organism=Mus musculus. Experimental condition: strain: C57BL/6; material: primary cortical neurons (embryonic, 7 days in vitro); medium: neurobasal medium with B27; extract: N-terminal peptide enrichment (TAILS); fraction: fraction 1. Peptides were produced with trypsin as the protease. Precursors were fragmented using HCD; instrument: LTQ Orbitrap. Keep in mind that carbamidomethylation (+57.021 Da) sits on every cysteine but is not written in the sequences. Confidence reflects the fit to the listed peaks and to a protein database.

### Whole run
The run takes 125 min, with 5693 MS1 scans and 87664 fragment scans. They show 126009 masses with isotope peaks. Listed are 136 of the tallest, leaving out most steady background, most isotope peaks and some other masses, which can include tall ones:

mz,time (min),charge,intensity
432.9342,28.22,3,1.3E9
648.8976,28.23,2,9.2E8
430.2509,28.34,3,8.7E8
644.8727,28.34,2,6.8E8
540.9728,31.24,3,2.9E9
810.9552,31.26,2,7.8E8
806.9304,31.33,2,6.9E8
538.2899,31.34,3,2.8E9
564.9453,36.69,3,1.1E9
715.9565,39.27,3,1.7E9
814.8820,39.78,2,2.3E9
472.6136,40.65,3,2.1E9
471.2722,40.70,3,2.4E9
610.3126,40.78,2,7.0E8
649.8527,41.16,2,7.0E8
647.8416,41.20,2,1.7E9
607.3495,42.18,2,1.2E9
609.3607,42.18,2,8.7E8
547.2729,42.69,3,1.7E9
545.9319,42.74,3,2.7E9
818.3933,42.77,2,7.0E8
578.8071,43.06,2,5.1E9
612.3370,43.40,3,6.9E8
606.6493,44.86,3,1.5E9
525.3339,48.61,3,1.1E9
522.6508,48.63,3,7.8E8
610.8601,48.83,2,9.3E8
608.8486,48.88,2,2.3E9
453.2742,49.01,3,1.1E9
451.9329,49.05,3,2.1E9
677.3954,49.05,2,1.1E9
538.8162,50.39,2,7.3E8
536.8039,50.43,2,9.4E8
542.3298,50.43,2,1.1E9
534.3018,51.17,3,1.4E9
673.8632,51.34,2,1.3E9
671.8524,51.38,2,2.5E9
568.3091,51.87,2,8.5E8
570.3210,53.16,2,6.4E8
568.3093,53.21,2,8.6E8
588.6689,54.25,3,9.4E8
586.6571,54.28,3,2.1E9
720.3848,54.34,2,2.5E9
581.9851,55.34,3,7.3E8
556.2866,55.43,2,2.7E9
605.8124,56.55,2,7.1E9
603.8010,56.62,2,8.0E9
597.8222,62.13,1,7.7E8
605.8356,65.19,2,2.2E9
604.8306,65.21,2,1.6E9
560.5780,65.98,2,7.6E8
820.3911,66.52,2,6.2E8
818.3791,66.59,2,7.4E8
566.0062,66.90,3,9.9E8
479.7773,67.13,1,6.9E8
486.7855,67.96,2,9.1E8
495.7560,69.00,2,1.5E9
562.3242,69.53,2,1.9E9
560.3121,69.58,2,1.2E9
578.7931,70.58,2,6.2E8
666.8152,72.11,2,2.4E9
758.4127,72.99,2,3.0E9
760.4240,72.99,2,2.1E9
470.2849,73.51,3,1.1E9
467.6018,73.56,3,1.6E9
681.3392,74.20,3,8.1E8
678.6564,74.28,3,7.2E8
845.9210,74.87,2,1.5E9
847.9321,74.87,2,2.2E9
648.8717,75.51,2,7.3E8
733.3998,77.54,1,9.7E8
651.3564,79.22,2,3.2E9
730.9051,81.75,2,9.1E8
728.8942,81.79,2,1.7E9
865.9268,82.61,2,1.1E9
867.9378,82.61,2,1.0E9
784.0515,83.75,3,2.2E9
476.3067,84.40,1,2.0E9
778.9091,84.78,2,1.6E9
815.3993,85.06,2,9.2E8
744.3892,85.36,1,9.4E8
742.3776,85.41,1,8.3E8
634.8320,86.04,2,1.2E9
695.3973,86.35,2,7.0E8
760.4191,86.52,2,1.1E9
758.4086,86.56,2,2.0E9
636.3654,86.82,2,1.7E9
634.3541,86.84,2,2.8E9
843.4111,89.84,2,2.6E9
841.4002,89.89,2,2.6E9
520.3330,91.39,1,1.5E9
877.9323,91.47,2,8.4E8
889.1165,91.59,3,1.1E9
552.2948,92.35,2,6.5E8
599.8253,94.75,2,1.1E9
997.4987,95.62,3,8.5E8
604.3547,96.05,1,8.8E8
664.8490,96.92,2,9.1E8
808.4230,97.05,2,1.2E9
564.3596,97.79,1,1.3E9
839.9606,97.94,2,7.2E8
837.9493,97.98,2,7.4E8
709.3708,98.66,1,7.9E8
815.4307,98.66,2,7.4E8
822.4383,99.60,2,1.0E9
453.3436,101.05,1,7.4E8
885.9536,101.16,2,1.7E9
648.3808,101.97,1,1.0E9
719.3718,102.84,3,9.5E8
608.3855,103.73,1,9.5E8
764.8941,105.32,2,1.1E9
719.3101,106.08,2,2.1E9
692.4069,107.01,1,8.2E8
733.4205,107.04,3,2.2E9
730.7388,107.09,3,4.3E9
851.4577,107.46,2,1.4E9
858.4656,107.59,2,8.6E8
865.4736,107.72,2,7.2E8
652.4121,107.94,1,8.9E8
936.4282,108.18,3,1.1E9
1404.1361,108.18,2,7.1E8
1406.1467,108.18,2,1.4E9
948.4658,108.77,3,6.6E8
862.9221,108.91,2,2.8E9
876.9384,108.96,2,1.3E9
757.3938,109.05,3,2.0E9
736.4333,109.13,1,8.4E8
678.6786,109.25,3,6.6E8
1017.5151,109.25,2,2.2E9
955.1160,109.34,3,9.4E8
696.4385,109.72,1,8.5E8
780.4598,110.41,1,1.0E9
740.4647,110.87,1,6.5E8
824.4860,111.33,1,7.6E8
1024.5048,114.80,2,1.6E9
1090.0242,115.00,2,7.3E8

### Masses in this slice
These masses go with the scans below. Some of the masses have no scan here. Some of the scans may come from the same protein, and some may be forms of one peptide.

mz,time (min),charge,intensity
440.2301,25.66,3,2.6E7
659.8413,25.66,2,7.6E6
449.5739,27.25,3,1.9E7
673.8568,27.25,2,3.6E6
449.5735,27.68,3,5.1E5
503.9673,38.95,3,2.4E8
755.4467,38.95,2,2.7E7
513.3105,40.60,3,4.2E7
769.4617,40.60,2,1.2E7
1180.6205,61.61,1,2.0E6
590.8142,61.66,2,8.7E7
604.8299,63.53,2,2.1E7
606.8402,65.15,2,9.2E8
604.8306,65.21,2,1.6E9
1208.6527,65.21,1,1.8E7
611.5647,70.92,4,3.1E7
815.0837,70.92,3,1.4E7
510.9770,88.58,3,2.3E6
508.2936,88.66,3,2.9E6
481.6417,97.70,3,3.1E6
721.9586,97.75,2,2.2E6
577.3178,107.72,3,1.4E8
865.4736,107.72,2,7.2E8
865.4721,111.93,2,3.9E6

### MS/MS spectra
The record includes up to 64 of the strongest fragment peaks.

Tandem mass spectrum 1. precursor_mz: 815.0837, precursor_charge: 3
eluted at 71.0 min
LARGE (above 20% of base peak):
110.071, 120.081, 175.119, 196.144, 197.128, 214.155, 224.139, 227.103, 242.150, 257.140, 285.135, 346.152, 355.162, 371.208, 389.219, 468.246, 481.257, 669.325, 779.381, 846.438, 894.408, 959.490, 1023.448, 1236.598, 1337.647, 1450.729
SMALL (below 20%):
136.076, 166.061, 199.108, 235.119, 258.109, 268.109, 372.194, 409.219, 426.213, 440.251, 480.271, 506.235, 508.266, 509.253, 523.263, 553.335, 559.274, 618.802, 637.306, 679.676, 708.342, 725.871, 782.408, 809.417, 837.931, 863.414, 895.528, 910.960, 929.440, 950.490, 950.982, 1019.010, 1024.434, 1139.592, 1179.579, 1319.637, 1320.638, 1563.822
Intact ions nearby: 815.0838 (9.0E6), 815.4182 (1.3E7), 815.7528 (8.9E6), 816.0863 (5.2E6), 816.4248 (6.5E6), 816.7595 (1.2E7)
Best match: QLFHPEQLITGK[+28.0313]EDAANNYAR - 90%
Peaks accounted for: 959.490 (y17 2+); 355.162 (int PEQ); 779.381 (y7); 1337.647 (y12); 110.071 (H immonium); 214.155 (a2); 1236.598 (y11); 468.246 (int PEQL); 1023.448 (y9); 242.150 (b2); 257.140 (int FH-CO); 224.139 (b2-H2O); 894.408 (y8); 1450.729 (y13); 175.119 (y1); 285.135 (int FH); 227.103 (int PE); 389.219 (b3); 669.325 (y12 2+); 120.081 (F immonium); 846.438 (y15 2+); 371.208 (b3-H2O); 725.871 (y13 2+); 235.119 (int HP); 509.253 (b4-NH3); 910.960 (y16 2+); 782.408 (y14 2+); 199.108 (int PE-CO); 950.982 (y17-NH3 2+); 508.266 (b4-H2O); 837.931 (y15-NH3 2+); 708.342 (y6); 1179.579 (y10); 809.417 (precursor-NH3 3+); 1320.638 (y12-H2O isotope); 136.076 (Y immonium); 1563.822 (y14); 618.802 (y11 2+); 950.490 (y17-H2O 2+); 637.306 (y5); 1019.010 (y18-H2O 2+); 258.109 (int EQ); 863.414 (b7-NH3); 372.194 (b3-NH3); 409.219 (y3); 1319.637 (y12-H2O); 506.235 (y4-NH3); 523.263 (y4)

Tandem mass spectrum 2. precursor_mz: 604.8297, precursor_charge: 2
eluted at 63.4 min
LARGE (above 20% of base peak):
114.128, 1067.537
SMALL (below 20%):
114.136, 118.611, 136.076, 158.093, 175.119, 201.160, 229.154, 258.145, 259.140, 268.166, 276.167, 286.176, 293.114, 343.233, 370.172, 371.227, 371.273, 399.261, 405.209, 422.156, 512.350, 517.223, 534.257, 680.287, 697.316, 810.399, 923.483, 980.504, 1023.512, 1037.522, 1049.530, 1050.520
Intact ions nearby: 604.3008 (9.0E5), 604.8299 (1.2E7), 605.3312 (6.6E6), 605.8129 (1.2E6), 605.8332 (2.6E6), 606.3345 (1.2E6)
Best match: [+28.0313]-ISGLIYEETR - 90%
Peaks accounted for: 1067.537 (y9); 114.128 (a1); 980.504 (y8); 276.167 (y2); 810.399 (y6); 697.316 (y5); 175.119 (y1); 286.176 (b3); 399.261 (b4); 258.145 (int SGL); 405.209 (y3); 1049.530 (y9-H2O); 1050.520 (y9-NH3); 680.287 (y5-NH3); 259.140 (y2-NH3); 201.160 (a2); 158.093 (y1-NH3); 229.154 (b2); 293.114 (int YE); 923.483 (y7); 268.166 (b3-H2O); 371.227 (int SGLI); 534.257 (y4); 136.076 (Y immonium); 422.156 (int YEE); 517.223 (y4-NH3)

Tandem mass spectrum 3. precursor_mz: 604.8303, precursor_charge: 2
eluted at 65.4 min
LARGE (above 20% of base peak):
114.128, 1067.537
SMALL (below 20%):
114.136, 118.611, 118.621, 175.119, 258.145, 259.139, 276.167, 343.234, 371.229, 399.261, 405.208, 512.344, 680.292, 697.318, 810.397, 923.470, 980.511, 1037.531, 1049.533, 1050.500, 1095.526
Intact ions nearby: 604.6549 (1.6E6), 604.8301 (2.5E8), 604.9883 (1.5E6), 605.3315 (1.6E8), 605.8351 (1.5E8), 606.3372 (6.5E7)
Same precursor as scan 2, but 2 min later. Shared peaks include scan 2's y1, y2, y3, y5, y6, y7, y8 and y9.
Best match: [+28.0313]-ISGLIYEETR - 90%
Peaks accounted for: 1067.537 (y9); 114.128 (a1); 276.167 (y2); 258.145 (int SGL); 175.119 (y1); 980.511 (y8); 1050.500 (y9-NH3); 697.318 (y5); 405.208 (y3); 1049.533 (y9-H2O); 259.139 (y2-NH3); 810.397 (y6); 371.229 (int SGLI); 512.344 (b5); 399.261 (b4); 680.292 (y5-NH3); 923.470 (y7)

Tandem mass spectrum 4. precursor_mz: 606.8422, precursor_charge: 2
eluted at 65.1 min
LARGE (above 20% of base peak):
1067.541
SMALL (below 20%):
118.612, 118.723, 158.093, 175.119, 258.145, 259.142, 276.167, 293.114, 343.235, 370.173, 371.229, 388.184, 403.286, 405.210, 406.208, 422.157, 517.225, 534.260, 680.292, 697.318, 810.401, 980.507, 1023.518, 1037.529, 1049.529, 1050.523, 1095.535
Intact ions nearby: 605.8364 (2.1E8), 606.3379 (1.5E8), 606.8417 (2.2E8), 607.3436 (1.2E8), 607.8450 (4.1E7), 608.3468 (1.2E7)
Against scan 3, this peptide measures about 4.02 Da heavier. Recurring here: scan 3's y1, y2, y3, y5, y6, y8 and y9. Shifted by that mass: that scan's b4 to 403.286.
Best match: [+32.0564]-ISGLIYEETR - 90%
Peaks accounted for: 1067.541 (y9); 276.167 (y2); 258.145 (int SGL); 175.119 (y1); 405.210 (y3); 980.507 (y8); 371.229 (int SGLI); 1050.523 (y9-NH3); 697.318 (y5); 259.142 (y2-NH3); 680.292 (y5-NH3); 810.401 (y6); 293.114 (int YE); 1049.529 (y9-H2O); 158.093 (y1-NH3); 403.286 (b4); 422.157 (int YEE); 388.184 (y3-NH3); 517.225 (y4-NH3)

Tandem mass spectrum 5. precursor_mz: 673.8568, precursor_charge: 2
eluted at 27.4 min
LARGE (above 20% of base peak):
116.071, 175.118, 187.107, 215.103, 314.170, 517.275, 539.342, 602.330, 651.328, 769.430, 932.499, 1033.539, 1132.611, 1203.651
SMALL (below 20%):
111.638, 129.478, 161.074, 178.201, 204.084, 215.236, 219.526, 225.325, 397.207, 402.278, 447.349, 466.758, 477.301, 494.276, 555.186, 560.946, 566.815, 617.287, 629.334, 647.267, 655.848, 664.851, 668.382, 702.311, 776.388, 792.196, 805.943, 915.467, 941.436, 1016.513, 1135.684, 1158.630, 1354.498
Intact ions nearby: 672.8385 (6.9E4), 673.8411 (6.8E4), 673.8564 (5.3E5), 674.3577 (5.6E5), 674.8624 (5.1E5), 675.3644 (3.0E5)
Best match: [+28.0313]-DAVTYTEHAK[+28.0313]R - 90%
Peaks accounted for: 1033.539 (y8); 215.103 (b2); 116.071 (a1); 1203.651 (y10); 932.499 (y7); 769.430 (y6); 539.342 (y4); 1132.611 (y9); 175.118 (y1); 187.107 (a2); 517.275 (y8 2+); 602.330 (y10 2+); 314.170 (b3); 664.851 (precursor-H2O 2+); 397.207 (b4-H2O); 1016.513 (y8-NH3); 566.815 (y9 2+); 915.467 (y7-NH3); 668.382 (y5); 402.278 (y3); 466.758 (y7 2+)

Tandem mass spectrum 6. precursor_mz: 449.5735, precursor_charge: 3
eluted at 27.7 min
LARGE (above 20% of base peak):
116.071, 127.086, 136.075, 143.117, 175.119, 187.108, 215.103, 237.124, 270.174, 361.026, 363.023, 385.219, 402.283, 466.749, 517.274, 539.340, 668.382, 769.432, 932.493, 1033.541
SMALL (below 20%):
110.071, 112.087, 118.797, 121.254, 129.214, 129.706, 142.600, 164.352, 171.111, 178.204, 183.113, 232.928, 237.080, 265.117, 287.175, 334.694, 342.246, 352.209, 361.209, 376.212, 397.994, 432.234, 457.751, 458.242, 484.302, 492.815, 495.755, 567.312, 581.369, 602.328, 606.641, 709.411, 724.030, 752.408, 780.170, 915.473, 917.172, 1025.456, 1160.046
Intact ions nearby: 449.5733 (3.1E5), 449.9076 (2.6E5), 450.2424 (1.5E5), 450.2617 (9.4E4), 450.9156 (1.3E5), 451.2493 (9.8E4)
The same neutral mass as scan 5, at another charge and at about the same time. Recurring here: scan 5's y4, y5, y6, y7, y7 2+, y8, y8 2+ and y10 2+.
Best match: [+28.0313]-DAVTYTEHAK[+28.0313]R - 90%
Peaks accounted for: 116.071 (a1); 187.108 (a2); 517.274 (y8 2+); 237.124 (int TY-CO); 769.432 (y6); 175.119 (y1); 215.103 (b2); 539.340 (y4); 466.749 (y7 2+); 385.219 (y6 2+); 402.283 (y3); 1033.541 (y8); 270.174 (y4 2+); 932.493 (y7); 668.382 (y5); 136.075 (Y immonium); 143.117 (int AV-CO); 110.071 (H immonium); 265.117 (int TY); 171.111 (int AV); 752.408 (y6-NH3); 602.328 (y10 2+); 457.751 (y7-H2O 2+); 458.242 (y7-NH3 2+); 915.473 (y7-NH3); 334.694 (y5 2+); 376.212 (y6-H2O 2+); 112.087 (R-NH3 immonium)

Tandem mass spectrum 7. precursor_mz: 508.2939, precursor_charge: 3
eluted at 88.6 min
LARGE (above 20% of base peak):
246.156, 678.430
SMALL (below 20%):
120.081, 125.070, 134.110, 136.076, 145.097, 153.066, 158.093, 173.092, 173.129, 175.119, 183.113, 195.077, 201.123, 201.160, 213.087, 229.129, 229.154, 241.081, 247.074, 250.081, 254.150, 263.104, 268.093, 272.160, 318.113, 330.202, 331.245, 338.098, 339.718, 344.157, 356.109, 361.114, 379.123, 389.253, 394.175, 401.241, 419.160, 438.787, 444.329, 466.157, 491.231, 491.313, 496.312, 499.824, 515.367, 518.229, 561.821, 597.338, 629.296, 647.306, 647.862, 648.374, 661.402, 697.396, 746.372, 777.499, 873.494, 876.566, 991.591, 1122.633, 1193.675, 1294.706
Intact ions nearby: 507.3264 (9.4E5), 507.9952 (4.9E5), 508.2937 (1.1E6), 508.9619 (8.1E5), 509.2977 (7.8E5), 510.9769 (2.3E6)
Best match: [+28.0313]-TVTAMDVVYALK[+28.0313]R - 90%
Peaks accounted for: 678.430 (y5); 777.499 (y6); 175.119 (y1); 991.591 (y8); 697.396 (y12 2+); 647.862 (y11 2+); 647.306 (b6); 1122.633 (y9); 1193.675 (y10); 876.566 (y7); 515.367 (y4); 201.160 (a2); 597.338 (y10 2+); 183.113 (int VT-H2O); 254.150 (int VTA-H2O); 438.787 (y7 2+); 561.821 (y9 2+); 339.718 (y5 2+); 136.076 (Y immonium); 173.092 (int TA); 661.402 (y5-NH3); 444.329 (y3); 401.241 (b4); 145.097 (int TA-CO); 419.160 (int TAMD); 229.154 (b2); 173.129 (int VT-CO); 158.093 (y1-NH3); 629.296 (b6-H2O); 746.372 (b7); 1294.706 (y11); 318.113 (int AMD); 389.253 (y6 2+); 331.245 (y2); 201.123 (int VT); 272.160 (int VTA); 247.074 (int MD); 330.202 (b3)

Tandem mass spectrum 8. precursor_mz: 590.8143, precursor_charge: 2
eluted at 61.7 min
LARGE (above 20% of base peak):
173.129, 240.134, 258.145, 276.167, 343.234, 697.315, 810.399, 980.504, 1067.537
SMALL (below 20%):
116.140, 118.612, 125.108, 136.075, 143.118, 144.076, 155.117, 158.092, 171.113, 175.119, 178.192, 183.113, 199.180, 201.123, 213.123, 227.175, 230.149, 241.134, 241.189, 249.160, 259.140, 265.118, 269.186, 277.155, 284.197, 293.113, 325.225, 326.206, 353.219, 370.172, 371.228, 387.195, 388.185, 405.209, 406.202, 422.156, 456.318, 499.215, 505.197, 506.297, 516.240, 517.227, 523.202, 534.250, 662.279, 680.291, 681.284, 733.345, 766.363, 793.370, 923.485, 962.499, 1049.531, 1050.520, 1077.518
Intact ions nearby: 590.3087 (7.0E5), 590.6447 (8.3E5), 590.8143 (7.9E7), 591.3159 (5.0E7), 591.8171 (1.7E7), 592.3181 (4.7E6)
Against scan 2, the neutral mass is about 28.03 Da lighter. Shared peaks include that scan's y2, y3, y4, y5, y6, y7, y8 and y9. Shifted by that mass: that scan's b2 to 201.123, b3 to 258.145, b4 to 371.228.
Best match: ISGLIYEETR - 99%
Peaks accounted for: 697.315 (y5); 1067.537 (y9); 810.399 (y6); 980.504 (y8); 258.145 (b3); 240.134 (b3-H2O); 276.167 (y2); 343.234 (a4); 173.129 (a2); 534.250 (y4); 201.123 (b2); 405.209 (y3); 175.119 (y1); 371.228 (b4); 923.485 (y7); 259.140 (y2-NH3); 1049.531 (y9-H2O); 183.113 (b2-H2O); 293.113 (int YE); 143.118 (int GL-CO); 680.291 (y5-NH3); 230.149 (a3); 284.197 (int GLI); 249.160 (int IY-CO); 422.156 (int YEE); 158.092 (y1-NH3); 199.180 (int LI-CO); 277.155 (int IY); 136.075 (Y immonium); 388.185 (y3-NH3); 265.118 (int YE-CO); 1050.520 (y9-NH3); 353.219 (b4-H2O); 171.113 (int GL); 517.227 (y4-NH3); 387.195 (y3-H2O); 793.370 (y6-NH3); 227.175 (int LI); 962.499 (y8-H2O); 523.202 (int YEET); 516.240 (y4-H2O)

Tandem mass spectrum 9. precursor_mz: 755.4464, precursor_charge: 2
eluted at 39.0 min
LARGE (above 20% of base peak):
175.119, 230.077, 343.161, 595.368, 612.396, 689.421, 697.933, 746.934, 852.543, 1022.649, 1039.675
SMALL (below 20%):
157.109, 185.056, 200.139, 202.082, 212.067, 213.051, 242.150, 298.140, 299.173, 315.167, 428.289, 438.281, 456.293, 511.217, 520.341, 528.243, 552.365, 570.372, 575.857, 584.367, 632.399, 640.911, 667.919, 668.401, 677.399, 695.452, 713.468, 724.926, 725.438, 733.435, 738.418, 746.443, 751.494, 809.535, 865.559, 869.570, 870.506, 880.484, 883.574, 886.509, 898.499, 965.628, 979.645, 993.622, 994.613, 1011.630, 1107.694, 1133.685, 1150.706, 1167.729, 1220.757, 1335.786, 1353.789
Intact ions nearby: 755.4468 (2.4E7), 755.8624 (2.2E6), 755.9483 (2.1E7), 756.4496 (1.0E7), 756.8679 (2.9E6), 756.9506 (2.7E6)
Best match: DNIQGITK[+28.0313]PAIRR - 90%
Peaks accounted for: 230.077 (b2); 175.119 (y1); 697.933 (y12 2+); 746.934 (precursor-NH3 2+); 1022.649 (y9-NH3); 595.368 (y5-NH3); 612.396 (y5); 689.421 (y12-NH3 2+); 343.161 (b3); 852.543 (y7-NH3); 1039.675 (y9); 898.499 (b8); 1150.706 (y10-NH3); 869.570 (y7); 1335.786 (b12); 1167.729 (y10); 575.857 (y10-NH3 2+); 746.443 (precursor-H2O 2+); 528.243 (b5); 584.367 (y10 2+); 511.217 (b5-NH3); 520.341 (y9 2+); 438.281 (int PAIR); 640.911 (y11 2+); 202.082 (a2); 212.067 (b2-H2O); 880.484 (b8-H2O); 428.289 (int GITK[+28.0313]); 315.167 (a3); 299.173 (int IQG); 632.399 (y11-NH3 2+); 751.494 (y6-NH3); 213.051 (b2-NH3); 870.506 (a8); 965.628 (y8-NH3); 242.150 (int IQ); 157.109 (y1-H2O)

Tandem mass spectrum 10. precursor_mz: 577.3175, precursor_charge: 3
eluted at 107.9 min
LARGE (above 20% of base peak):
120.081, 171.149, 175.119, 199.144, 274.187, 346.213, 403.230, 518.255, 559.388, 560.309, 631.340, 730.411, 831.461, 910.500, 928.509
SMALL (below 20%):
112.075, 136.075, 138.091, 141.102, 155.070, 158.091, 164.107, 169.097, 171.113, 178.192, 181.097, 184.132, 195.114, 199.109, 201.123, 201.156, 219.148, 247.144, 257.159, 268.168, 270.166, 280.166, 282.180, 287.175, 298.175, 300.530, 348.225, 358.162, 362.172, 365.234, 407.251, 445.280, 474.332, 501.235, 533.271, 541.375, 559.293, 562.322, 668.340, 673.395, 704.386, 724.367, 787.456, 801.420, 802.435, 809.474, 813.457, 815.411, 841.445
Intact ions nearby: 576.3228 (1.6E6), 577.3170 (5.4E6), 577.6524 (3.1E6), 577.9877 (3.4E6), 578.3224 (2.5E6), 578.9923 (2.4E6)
Best match: [+28.0313]-AVFVDLEPTVIDEVR - 90%
Peaks accounted for: 560.309 (b5); 631.340 (y5); 928.509 (y8); 730.411 (y6); 346.213 (b3); 831.461 (y7); 199.144 (b2); 120.081 (F immonium); 518.255 (y4); 274.187 (y2); 175.119 (y1); 403.230 (y3); 171.149 (a2); 910.500 (y8-H2O); 445.280 (b4); 181.097 (int PT-H2O); 802.435 (b7); 171.113 (int PT-CO); 673.395 (b6); 199.109 (int PT); 362.172 (int FVD); 358.162 (int DLE); 280.166 (int PTV-H2O); 201.123 (int TV); 257.159 (y2-NH3); 298.175 (int PTV); 158.091 (y1-NH3); 247.144 (int VF); 219.148 (int VF-CO); 501.235 (y4-NH3)

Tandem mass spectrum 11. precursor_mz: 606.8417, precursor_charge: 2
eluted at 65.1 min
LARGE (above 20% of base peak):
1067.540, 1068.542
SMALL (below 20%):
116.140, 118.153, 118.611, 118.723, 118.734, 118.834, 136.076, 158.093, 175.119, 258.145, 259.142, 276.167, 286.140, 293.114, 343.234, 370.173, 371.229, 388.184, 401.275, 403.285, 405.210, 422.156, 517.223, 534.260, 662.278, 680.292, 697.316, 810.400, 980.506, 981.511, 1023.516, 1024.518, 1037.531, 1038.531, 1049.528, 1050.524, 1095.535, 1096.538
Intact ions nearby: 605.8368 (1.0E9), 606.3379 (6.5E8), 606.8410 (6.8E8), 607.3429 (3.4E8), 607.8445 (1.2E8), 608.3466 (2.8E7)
The same precursor as scan 4 and at about the same time. Shared peaks include scan 4's b4, y1, y2, y3, y5, y6, y8 and y9.
Best match: [+32.0564]-ISGLIYEETR - 90%
Peaks accounted for: 1068.542 (y9 isotope); 1067.540 (y9); 276.167 (y2); 258.145 (int SGL); 175.119 (y1); 405.210 (y3); 981.511 (y8 isotope); 980.506 (y8); 259.142 (y2-NH3); 371.229 (int SGLI); 697.316 (y5); 293.114 (int YE); 680.292 (y5-NH3); 810.400 (y6); 1049.528 (y9-H2O); 158.093 (y1-NH3); 422.156 (int YEE); 118.153 (a1); 403.285 (b4); 388.184 (y3-NH3); 136.076 (Y immonium); 517.223 (y4-NH3)

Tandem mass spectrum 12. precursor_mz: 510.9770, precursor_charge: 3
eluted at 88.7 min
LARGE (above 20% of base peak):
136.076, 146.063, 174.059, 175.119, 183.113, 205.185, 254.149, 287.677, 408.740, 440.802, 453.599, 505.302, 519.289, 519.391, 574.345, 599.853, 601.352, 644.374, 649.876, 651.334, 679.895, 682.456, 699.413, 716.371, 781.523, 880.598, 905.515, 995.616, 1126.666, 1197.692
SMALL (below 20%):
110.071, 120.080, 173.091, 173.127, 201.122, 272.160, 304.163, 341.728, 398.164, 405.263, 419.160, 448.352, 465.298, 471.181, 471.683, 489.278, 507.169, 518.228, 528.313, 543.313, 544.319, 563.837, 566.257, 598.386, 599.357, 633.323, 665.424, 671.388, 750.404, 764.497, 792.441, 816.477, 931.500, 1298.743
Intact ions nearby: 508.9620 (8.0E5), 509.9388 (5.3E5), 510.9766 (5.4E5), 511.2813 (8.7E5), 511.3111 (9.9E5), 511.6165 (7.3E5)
Best match: [+32.0564]-TVTAMDVVYALK[+32.0564]R - 90%
Peaks accounted for: 682.456 (y5); 175.119 (y1); 699.413 (y12 2+); 781.523 (y6); 995.616 (y8); 649.876 (y11 2+); 651.334 (b6); 519.391 (y4); 1126.666 (y9); 880.598 (y7); 1197.692 (y10); 183.113 (int VT-H2O); 254.149 (int VTA-H2O); 440.802 (y7 2+); 205.185 (a2); 136.076 (Y immonium); 505.302 (precursor-NH3 3+); 201.122 (int VT); 173.091 (int TA); 173.127 (int VT-CO); 341.728 (y5 2+); 563.837 (y9 2+); 665.424 (y5-NH3); 448.352 (y3); 405.263 (b4); 419.160 (int TAMD); 599.357 (y10 2+); 272.160 (int VTA); 1298.743 (y11); 750.404 (b7); 764.497 (y6-NH3); 633.323 (b6-H2O)

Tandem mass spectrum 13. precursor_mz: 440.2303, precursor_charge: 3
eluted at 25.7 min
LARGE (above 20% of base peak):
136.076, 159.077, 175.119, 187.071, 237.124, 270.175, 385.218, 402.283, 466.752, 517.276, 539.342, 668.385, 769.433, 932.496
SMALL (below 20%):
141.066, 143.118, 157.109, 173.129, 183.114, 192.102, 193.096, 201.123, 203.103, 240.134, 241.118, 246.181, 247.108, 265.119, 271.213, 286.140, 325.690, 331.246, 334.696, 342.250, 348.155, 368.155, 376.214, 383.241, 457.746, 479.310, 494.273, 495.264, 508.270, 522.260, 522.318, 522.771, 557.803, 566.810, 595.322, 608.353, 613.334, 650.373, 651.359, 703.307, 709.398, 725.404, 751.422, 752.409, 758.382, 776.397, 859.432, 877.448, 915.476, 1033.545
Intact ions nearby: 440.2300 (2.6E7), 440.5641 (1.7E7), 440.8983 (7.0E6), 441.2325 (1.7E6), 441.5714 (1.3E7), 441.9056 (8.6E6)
Against scan 6, the neutral mass is about 28.03 Da lighter. The peaks in common include scan 6's y5, y5 2+, y6, y6 2+, y7, y7 2+, y8 and y8 2+. Shifted by that mass: scan 6's b2 to 187.071.
Best match: DAVTYTEHAK[+28.0313]R - 90%
Peaks accounted for: 159.077 (a2); 237.124 (int TY-CO); 517.276 (y8 2+); 769.433 (y6); 466.752 (y7 2+); 187.071 (b2); 539.342 (y4); 385.218 (y6 2+); 270.175 (y4 2+); 175.119 (y1); 136.076 (Y immonium); 668.385 (y5); 402.283 (y3); 932.496 (y7); 265.119 (int TY); 566.810 (y9 2+); 508.270 (y8-H2O 2+); 173.129 (int VT-CO); 752.409 (y6-NH3); 334.696 (y5 2+); 201.123 (int VT); 1033.545 (y8); 331.246 (y2); 457.746 (y7-H2O 2+); 247.108 (int TY-H2O); 651.359 (y5-NH3); 522.318 (y4-NH3); 376.214 (y6-H2O 2+); 325.690 (y5-H2O 2+); 751.422 (y6-H2O); 494.273 (int EHAK[+28.0313]); 557.803 (y9-H2O 2+); 368.155 (int TEH); 286.140 (b3); 650.373 (y5-H2O); 915.476 (y7-NH3); 183.114 (int VT-H2O); 157.109 (y1-H2O)

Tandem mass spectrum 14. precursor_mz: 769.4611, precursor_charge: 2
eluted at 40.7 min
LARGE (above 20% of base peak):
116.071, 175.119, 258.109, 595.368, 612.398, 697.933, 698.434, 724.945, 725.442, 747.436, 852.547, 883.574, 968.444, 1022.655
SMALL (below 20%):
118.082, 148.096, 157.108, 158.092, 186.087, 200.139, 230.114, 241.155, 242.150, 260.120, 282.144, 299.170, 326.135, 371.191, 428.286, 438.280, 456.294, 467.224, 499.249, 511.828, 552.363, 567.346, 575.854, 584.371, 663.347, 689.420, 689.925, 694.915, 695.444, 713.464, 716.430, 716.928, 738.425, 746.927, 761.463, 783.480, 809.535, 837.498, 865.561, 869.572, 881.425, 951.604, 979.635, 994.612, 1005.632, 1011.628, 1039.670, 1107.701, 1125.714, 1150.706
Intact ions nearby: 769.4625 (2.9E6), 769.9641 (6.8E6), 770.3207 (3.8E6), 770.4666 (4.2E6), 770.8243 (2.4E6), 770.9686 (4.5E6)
Relative to scan 9, the neutral mass is about 28.03 Da heavier. The peaks in common include that scan's y1, y5, y7, y9, y10 2+ and y12 2+. Moved by the same mass: that scan's b2 to 258.109, b3 to 371.191.
Best match: [+28.0313]-DNIQGITK[+28.0313]PAIRR - 90%
Peaks accounted for: 175.119 (y1); 258.109 (b2); 116.071 (a1); 698.434 (y12 2+ isotope); 697.933 (y12 2+); 612.398 (y5); 595.368 (y5-NH3); 852.547 (y7-NH3); 1022.655 (y9-NH3); 371.191 (b3); 869.572 (y7); 1039.670 (y9); 230.114 (a2); 1150.706 (y10-NH3); 438.280 (int PAIR); 299.170 (int IQG); 186.087 (int QG); 428.286 (int GITK[+28.0313]); 575.854 (y10-NH3 2+); 689.925 (y12-NH3 2+ isotope); 158.092 (y1-NH3); 689.420 (y12-NH3 2+); 584.371 (y10 2+); 511.828 (y9-NH3 2+); 157.108 (y1-H2O); 242.150 (int IQ); 499.249 (b4)

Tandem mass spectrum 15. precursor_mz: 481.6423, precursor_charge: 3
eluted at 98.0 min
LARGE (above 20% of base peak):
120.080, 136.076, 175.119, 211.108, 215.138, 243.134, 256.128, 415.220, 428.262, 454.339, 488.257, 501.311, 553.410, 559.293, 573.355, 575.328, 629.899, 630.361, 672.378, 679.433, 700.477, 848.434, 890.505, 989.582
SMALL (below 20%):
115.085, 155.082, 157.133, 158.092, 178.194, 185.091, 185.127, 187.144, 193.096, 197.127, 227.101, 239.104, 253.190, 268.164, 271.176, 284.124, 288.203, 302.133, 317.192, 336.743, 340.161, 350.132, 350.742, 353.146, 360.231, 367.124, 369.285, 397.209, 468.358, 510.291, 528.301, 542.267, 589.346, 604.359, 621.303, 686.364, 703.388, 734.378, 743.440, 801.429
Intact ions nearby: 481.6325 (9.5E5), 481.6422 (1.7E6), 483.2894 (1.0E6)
Best match: [+28.0313]-GVLK[+28.0313]VFLENVIR - 90%
Peaks accounted for: 175.119 (y1); 679.433 (y11 2+); 890.505 (y7); 501.311 (y4); 629.899 (y10 2+); 630.361 (y5); 700.477 (b6); 989.582 (y8); 120.080 (F immonium); 573.355 (y9 2+); 454.339 (b4); 553.410 (b5); 743.440 (y6); 158.092 (y1-NH3); 369.285 (int VLK[+28.0313]); 288.203 (y2); 157.133 (a2); 360.231 (int VFL); 185.127 (b2); 271.176 (y2-NH3); 468.358 (int VLK[+28.0313]V); 350.742 (b6 2+)

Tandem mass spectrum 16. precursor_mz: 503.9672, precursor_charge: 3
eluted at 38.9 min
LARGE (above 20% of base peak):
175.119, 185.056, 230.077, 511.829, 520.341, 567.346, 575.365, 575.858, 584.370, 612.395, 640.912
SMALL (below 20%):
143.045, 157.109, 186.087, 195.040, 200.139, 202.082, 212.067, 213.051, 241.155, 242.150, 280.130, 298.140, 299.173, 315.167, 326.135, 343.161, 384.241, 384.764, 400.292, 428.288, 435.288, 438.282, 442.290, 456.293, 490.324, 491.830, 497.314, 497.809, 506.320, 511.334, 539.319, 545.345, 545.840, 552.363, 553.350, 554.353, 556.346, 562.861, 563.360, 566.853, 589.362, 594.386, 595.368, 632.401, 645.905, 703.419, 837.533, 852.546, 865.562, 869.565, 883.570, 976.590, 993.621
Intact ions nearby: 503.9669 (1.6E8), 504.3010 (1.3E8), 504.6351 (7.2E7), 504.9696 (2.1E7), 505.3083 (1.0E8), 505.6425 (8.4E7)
Same neutral mass as scan 9, in a different charge state and at about the same time. Recurring here: that scan's b2, b3, y1, y5, y7, y9 2+, y10 2+ and y11 2+.
Best match: DNIQGITK[+28.0313]PAIRR - 90%
Peaks accounted for: 520.341 (y9 2+); 230.077 (b2); 584.370 (y10 2+); 575.858 (y10-NH3 2+); 175.119 (y1); 612.395 (y5); 640.912 (y11 2+); 511.829 (y9-NH3 2+); 575.365 (y10-H2O 2+); 212.067 (b2-H2O); 213.051 (b2-NH3); 202.082 (a2); 595.368 (y5-NH3); 435.288 (y7 2+); 511.334 (y9-H2O 2+); 343.161 (b3); 491.830 (y8 2+); 428.288 (int GITK[+28.0313]); 632.401 (y11-NH3 2+); 438.282 (int PAIR); 869.565 (y7); 299.173 (int IQG); 326.135 (b3-NH3); 384.764 (y6 2+); 157.109 (y1-H2O); 186.087 (int QG); 242.150 (int IQ); 852.546 (y7-NH3); 315.167 (a3)

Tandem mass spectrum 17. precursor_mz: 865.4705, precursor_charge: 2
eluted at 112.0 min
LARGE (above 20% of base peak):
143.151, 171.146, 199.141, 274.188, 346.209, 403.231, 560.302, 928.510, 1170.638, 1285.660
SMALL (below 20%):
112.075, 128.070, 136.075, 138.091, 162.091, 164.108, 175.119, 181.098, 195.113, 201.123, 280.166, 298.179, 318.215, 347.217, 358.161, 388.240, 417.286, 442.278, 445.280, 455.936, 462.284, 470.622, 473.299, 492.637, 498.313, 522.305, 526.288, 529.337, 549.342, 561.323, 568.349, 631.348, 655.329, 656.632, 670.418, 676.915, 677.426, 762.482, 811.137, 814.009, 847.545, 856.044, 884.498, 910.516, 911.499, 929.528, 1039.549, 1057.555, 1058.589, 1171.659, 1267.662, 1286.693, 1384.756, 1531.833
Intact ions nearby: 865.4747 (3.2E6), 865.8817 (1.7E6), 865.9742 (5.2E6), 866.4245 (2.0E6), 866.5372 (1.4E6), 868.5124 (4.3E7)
The same neutral mass as scan 10, at another charge, but 4 min later. Recurring here: scan 10's b3, b4, b5, y1, y2, y3, y5 and y8.
Best match: [+28.0313]-AVFVDLEPTVIDEVR - 90%
Peaks accounted for: 199.141 (b2); 928.510 (y8); 346.209 (b3); 171.146 (a2); 1285.660 (y11); 1170.638 (y10); 560.302 (b5); 403.231 (y3); 274.188 (y2); 1057.555 (y9); 175.119 (y1); 445.280 (b4); 298.179 (int PTV); 1039.549 (y9-H2O); 201.123 (int TV); 318.215 (a3); 280.166 (int PTV-H2O); 417.286 (a4); 631.348 (y5); 526.288 (int PTVID); 655.329 (int PTVIDE); 1267.662 (y11-H2O); 358.161 (int DLE)

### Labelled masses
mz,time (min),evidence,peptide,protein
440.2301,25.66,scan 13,DAVTYTEHAK[+28.0313]R,H4c1
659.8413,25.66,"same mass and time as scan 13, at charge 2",DAVTYTEHAK[+28.0313]R,H4c1
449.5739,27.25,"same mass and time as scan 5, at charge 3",[+28.0313]-DAVTYTEHAK[+28.0313]R,H4c1
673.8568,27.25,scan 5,[+28.0313]-DAVTYTEHAK[+28.0313]R,H4c1
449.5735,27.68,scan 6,[+28.0313]-DAVTYTEHAK[+28.0313]R,H4c1
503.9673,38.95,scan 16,DNIQGITK[+28.0313]PAIRR,H4c1
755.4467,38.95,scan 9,DNIQGITK[+28.0313]PAIRR,H4c1
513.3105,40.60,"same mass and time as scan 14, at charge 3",[+28.0313]-DNIQGITK[+28.0313]PAIRR,H4c1
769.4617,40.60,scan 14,[+28.0313]-DNIQGITK[+28.0313]PAIRR,H4c1
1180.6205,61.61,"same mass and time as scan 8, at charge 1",ISGLIYEETR,H4c1
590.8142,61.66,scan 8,ISGLIYEETR,H4c1
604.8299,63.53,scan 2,[+28.0313]-ISGLIYEETR,H4c1
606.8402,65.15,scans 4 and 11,[+32.0564]-ISGLIYEETR,H4c1
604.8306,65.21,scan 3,[+28.0313]-ISGLIYEETR,H4c1
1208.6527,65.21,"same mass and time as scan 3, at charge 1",[+28.0313]-ISGLIYEETR,H4c1
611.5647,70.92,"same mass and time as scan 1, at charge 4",QLFHPEQLITGK[+28.0313]EDAANNYAR,Tuba1a (or a close relative)
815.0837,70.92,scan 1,QLFHPEQLITGK[+28.0313]EDAANNYAR,Tuba1a (or a close relative)
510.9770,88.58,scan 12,[+32.0564]-TVTAMDVVYALK[+32.0564]R,H4c1
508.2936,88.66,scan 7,[+28.0313]-TVTAMDVVYALK[+28.0313]R,H4c1
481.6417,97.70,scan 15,[+28.0313]-GVLK[+28.0313]VFLENVIR,H4c1
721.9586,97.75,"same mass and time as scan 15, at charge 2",[+28.0313]-GVLK[+28.0313]VFLENVIR,H4c1
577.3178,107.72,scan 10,[+28.0313]-AVFVDLEPTVIDEVR,Tuba1a (or a close relative)
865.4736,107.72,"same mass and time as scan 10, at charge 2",[+28.0313]-AVFVDLEPTVIDEVR,Tuba1a (or a close relative)
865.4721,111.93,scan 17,[+28.0313]-AVFVDLEPTVIDEVR,Tuba1a (or a close relative)

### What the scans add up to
- Scans 1, 10 and 17: 2 peptides of Tubulin alpha-1A chain (Tuba1a, P68369). These scans cover residues 65-79 and 85-105 of its 451 residues. Each could also come from a close relative.
- Scans 2, 3, 4, 5, 6, 7, 8, 9, 11, 12, 13, 14, 15 and 16: 5 peptides of Histone H4 (H4c1, P62806). These scans cover residues 25-37, 47-79 and 81-93 of its 103 residues.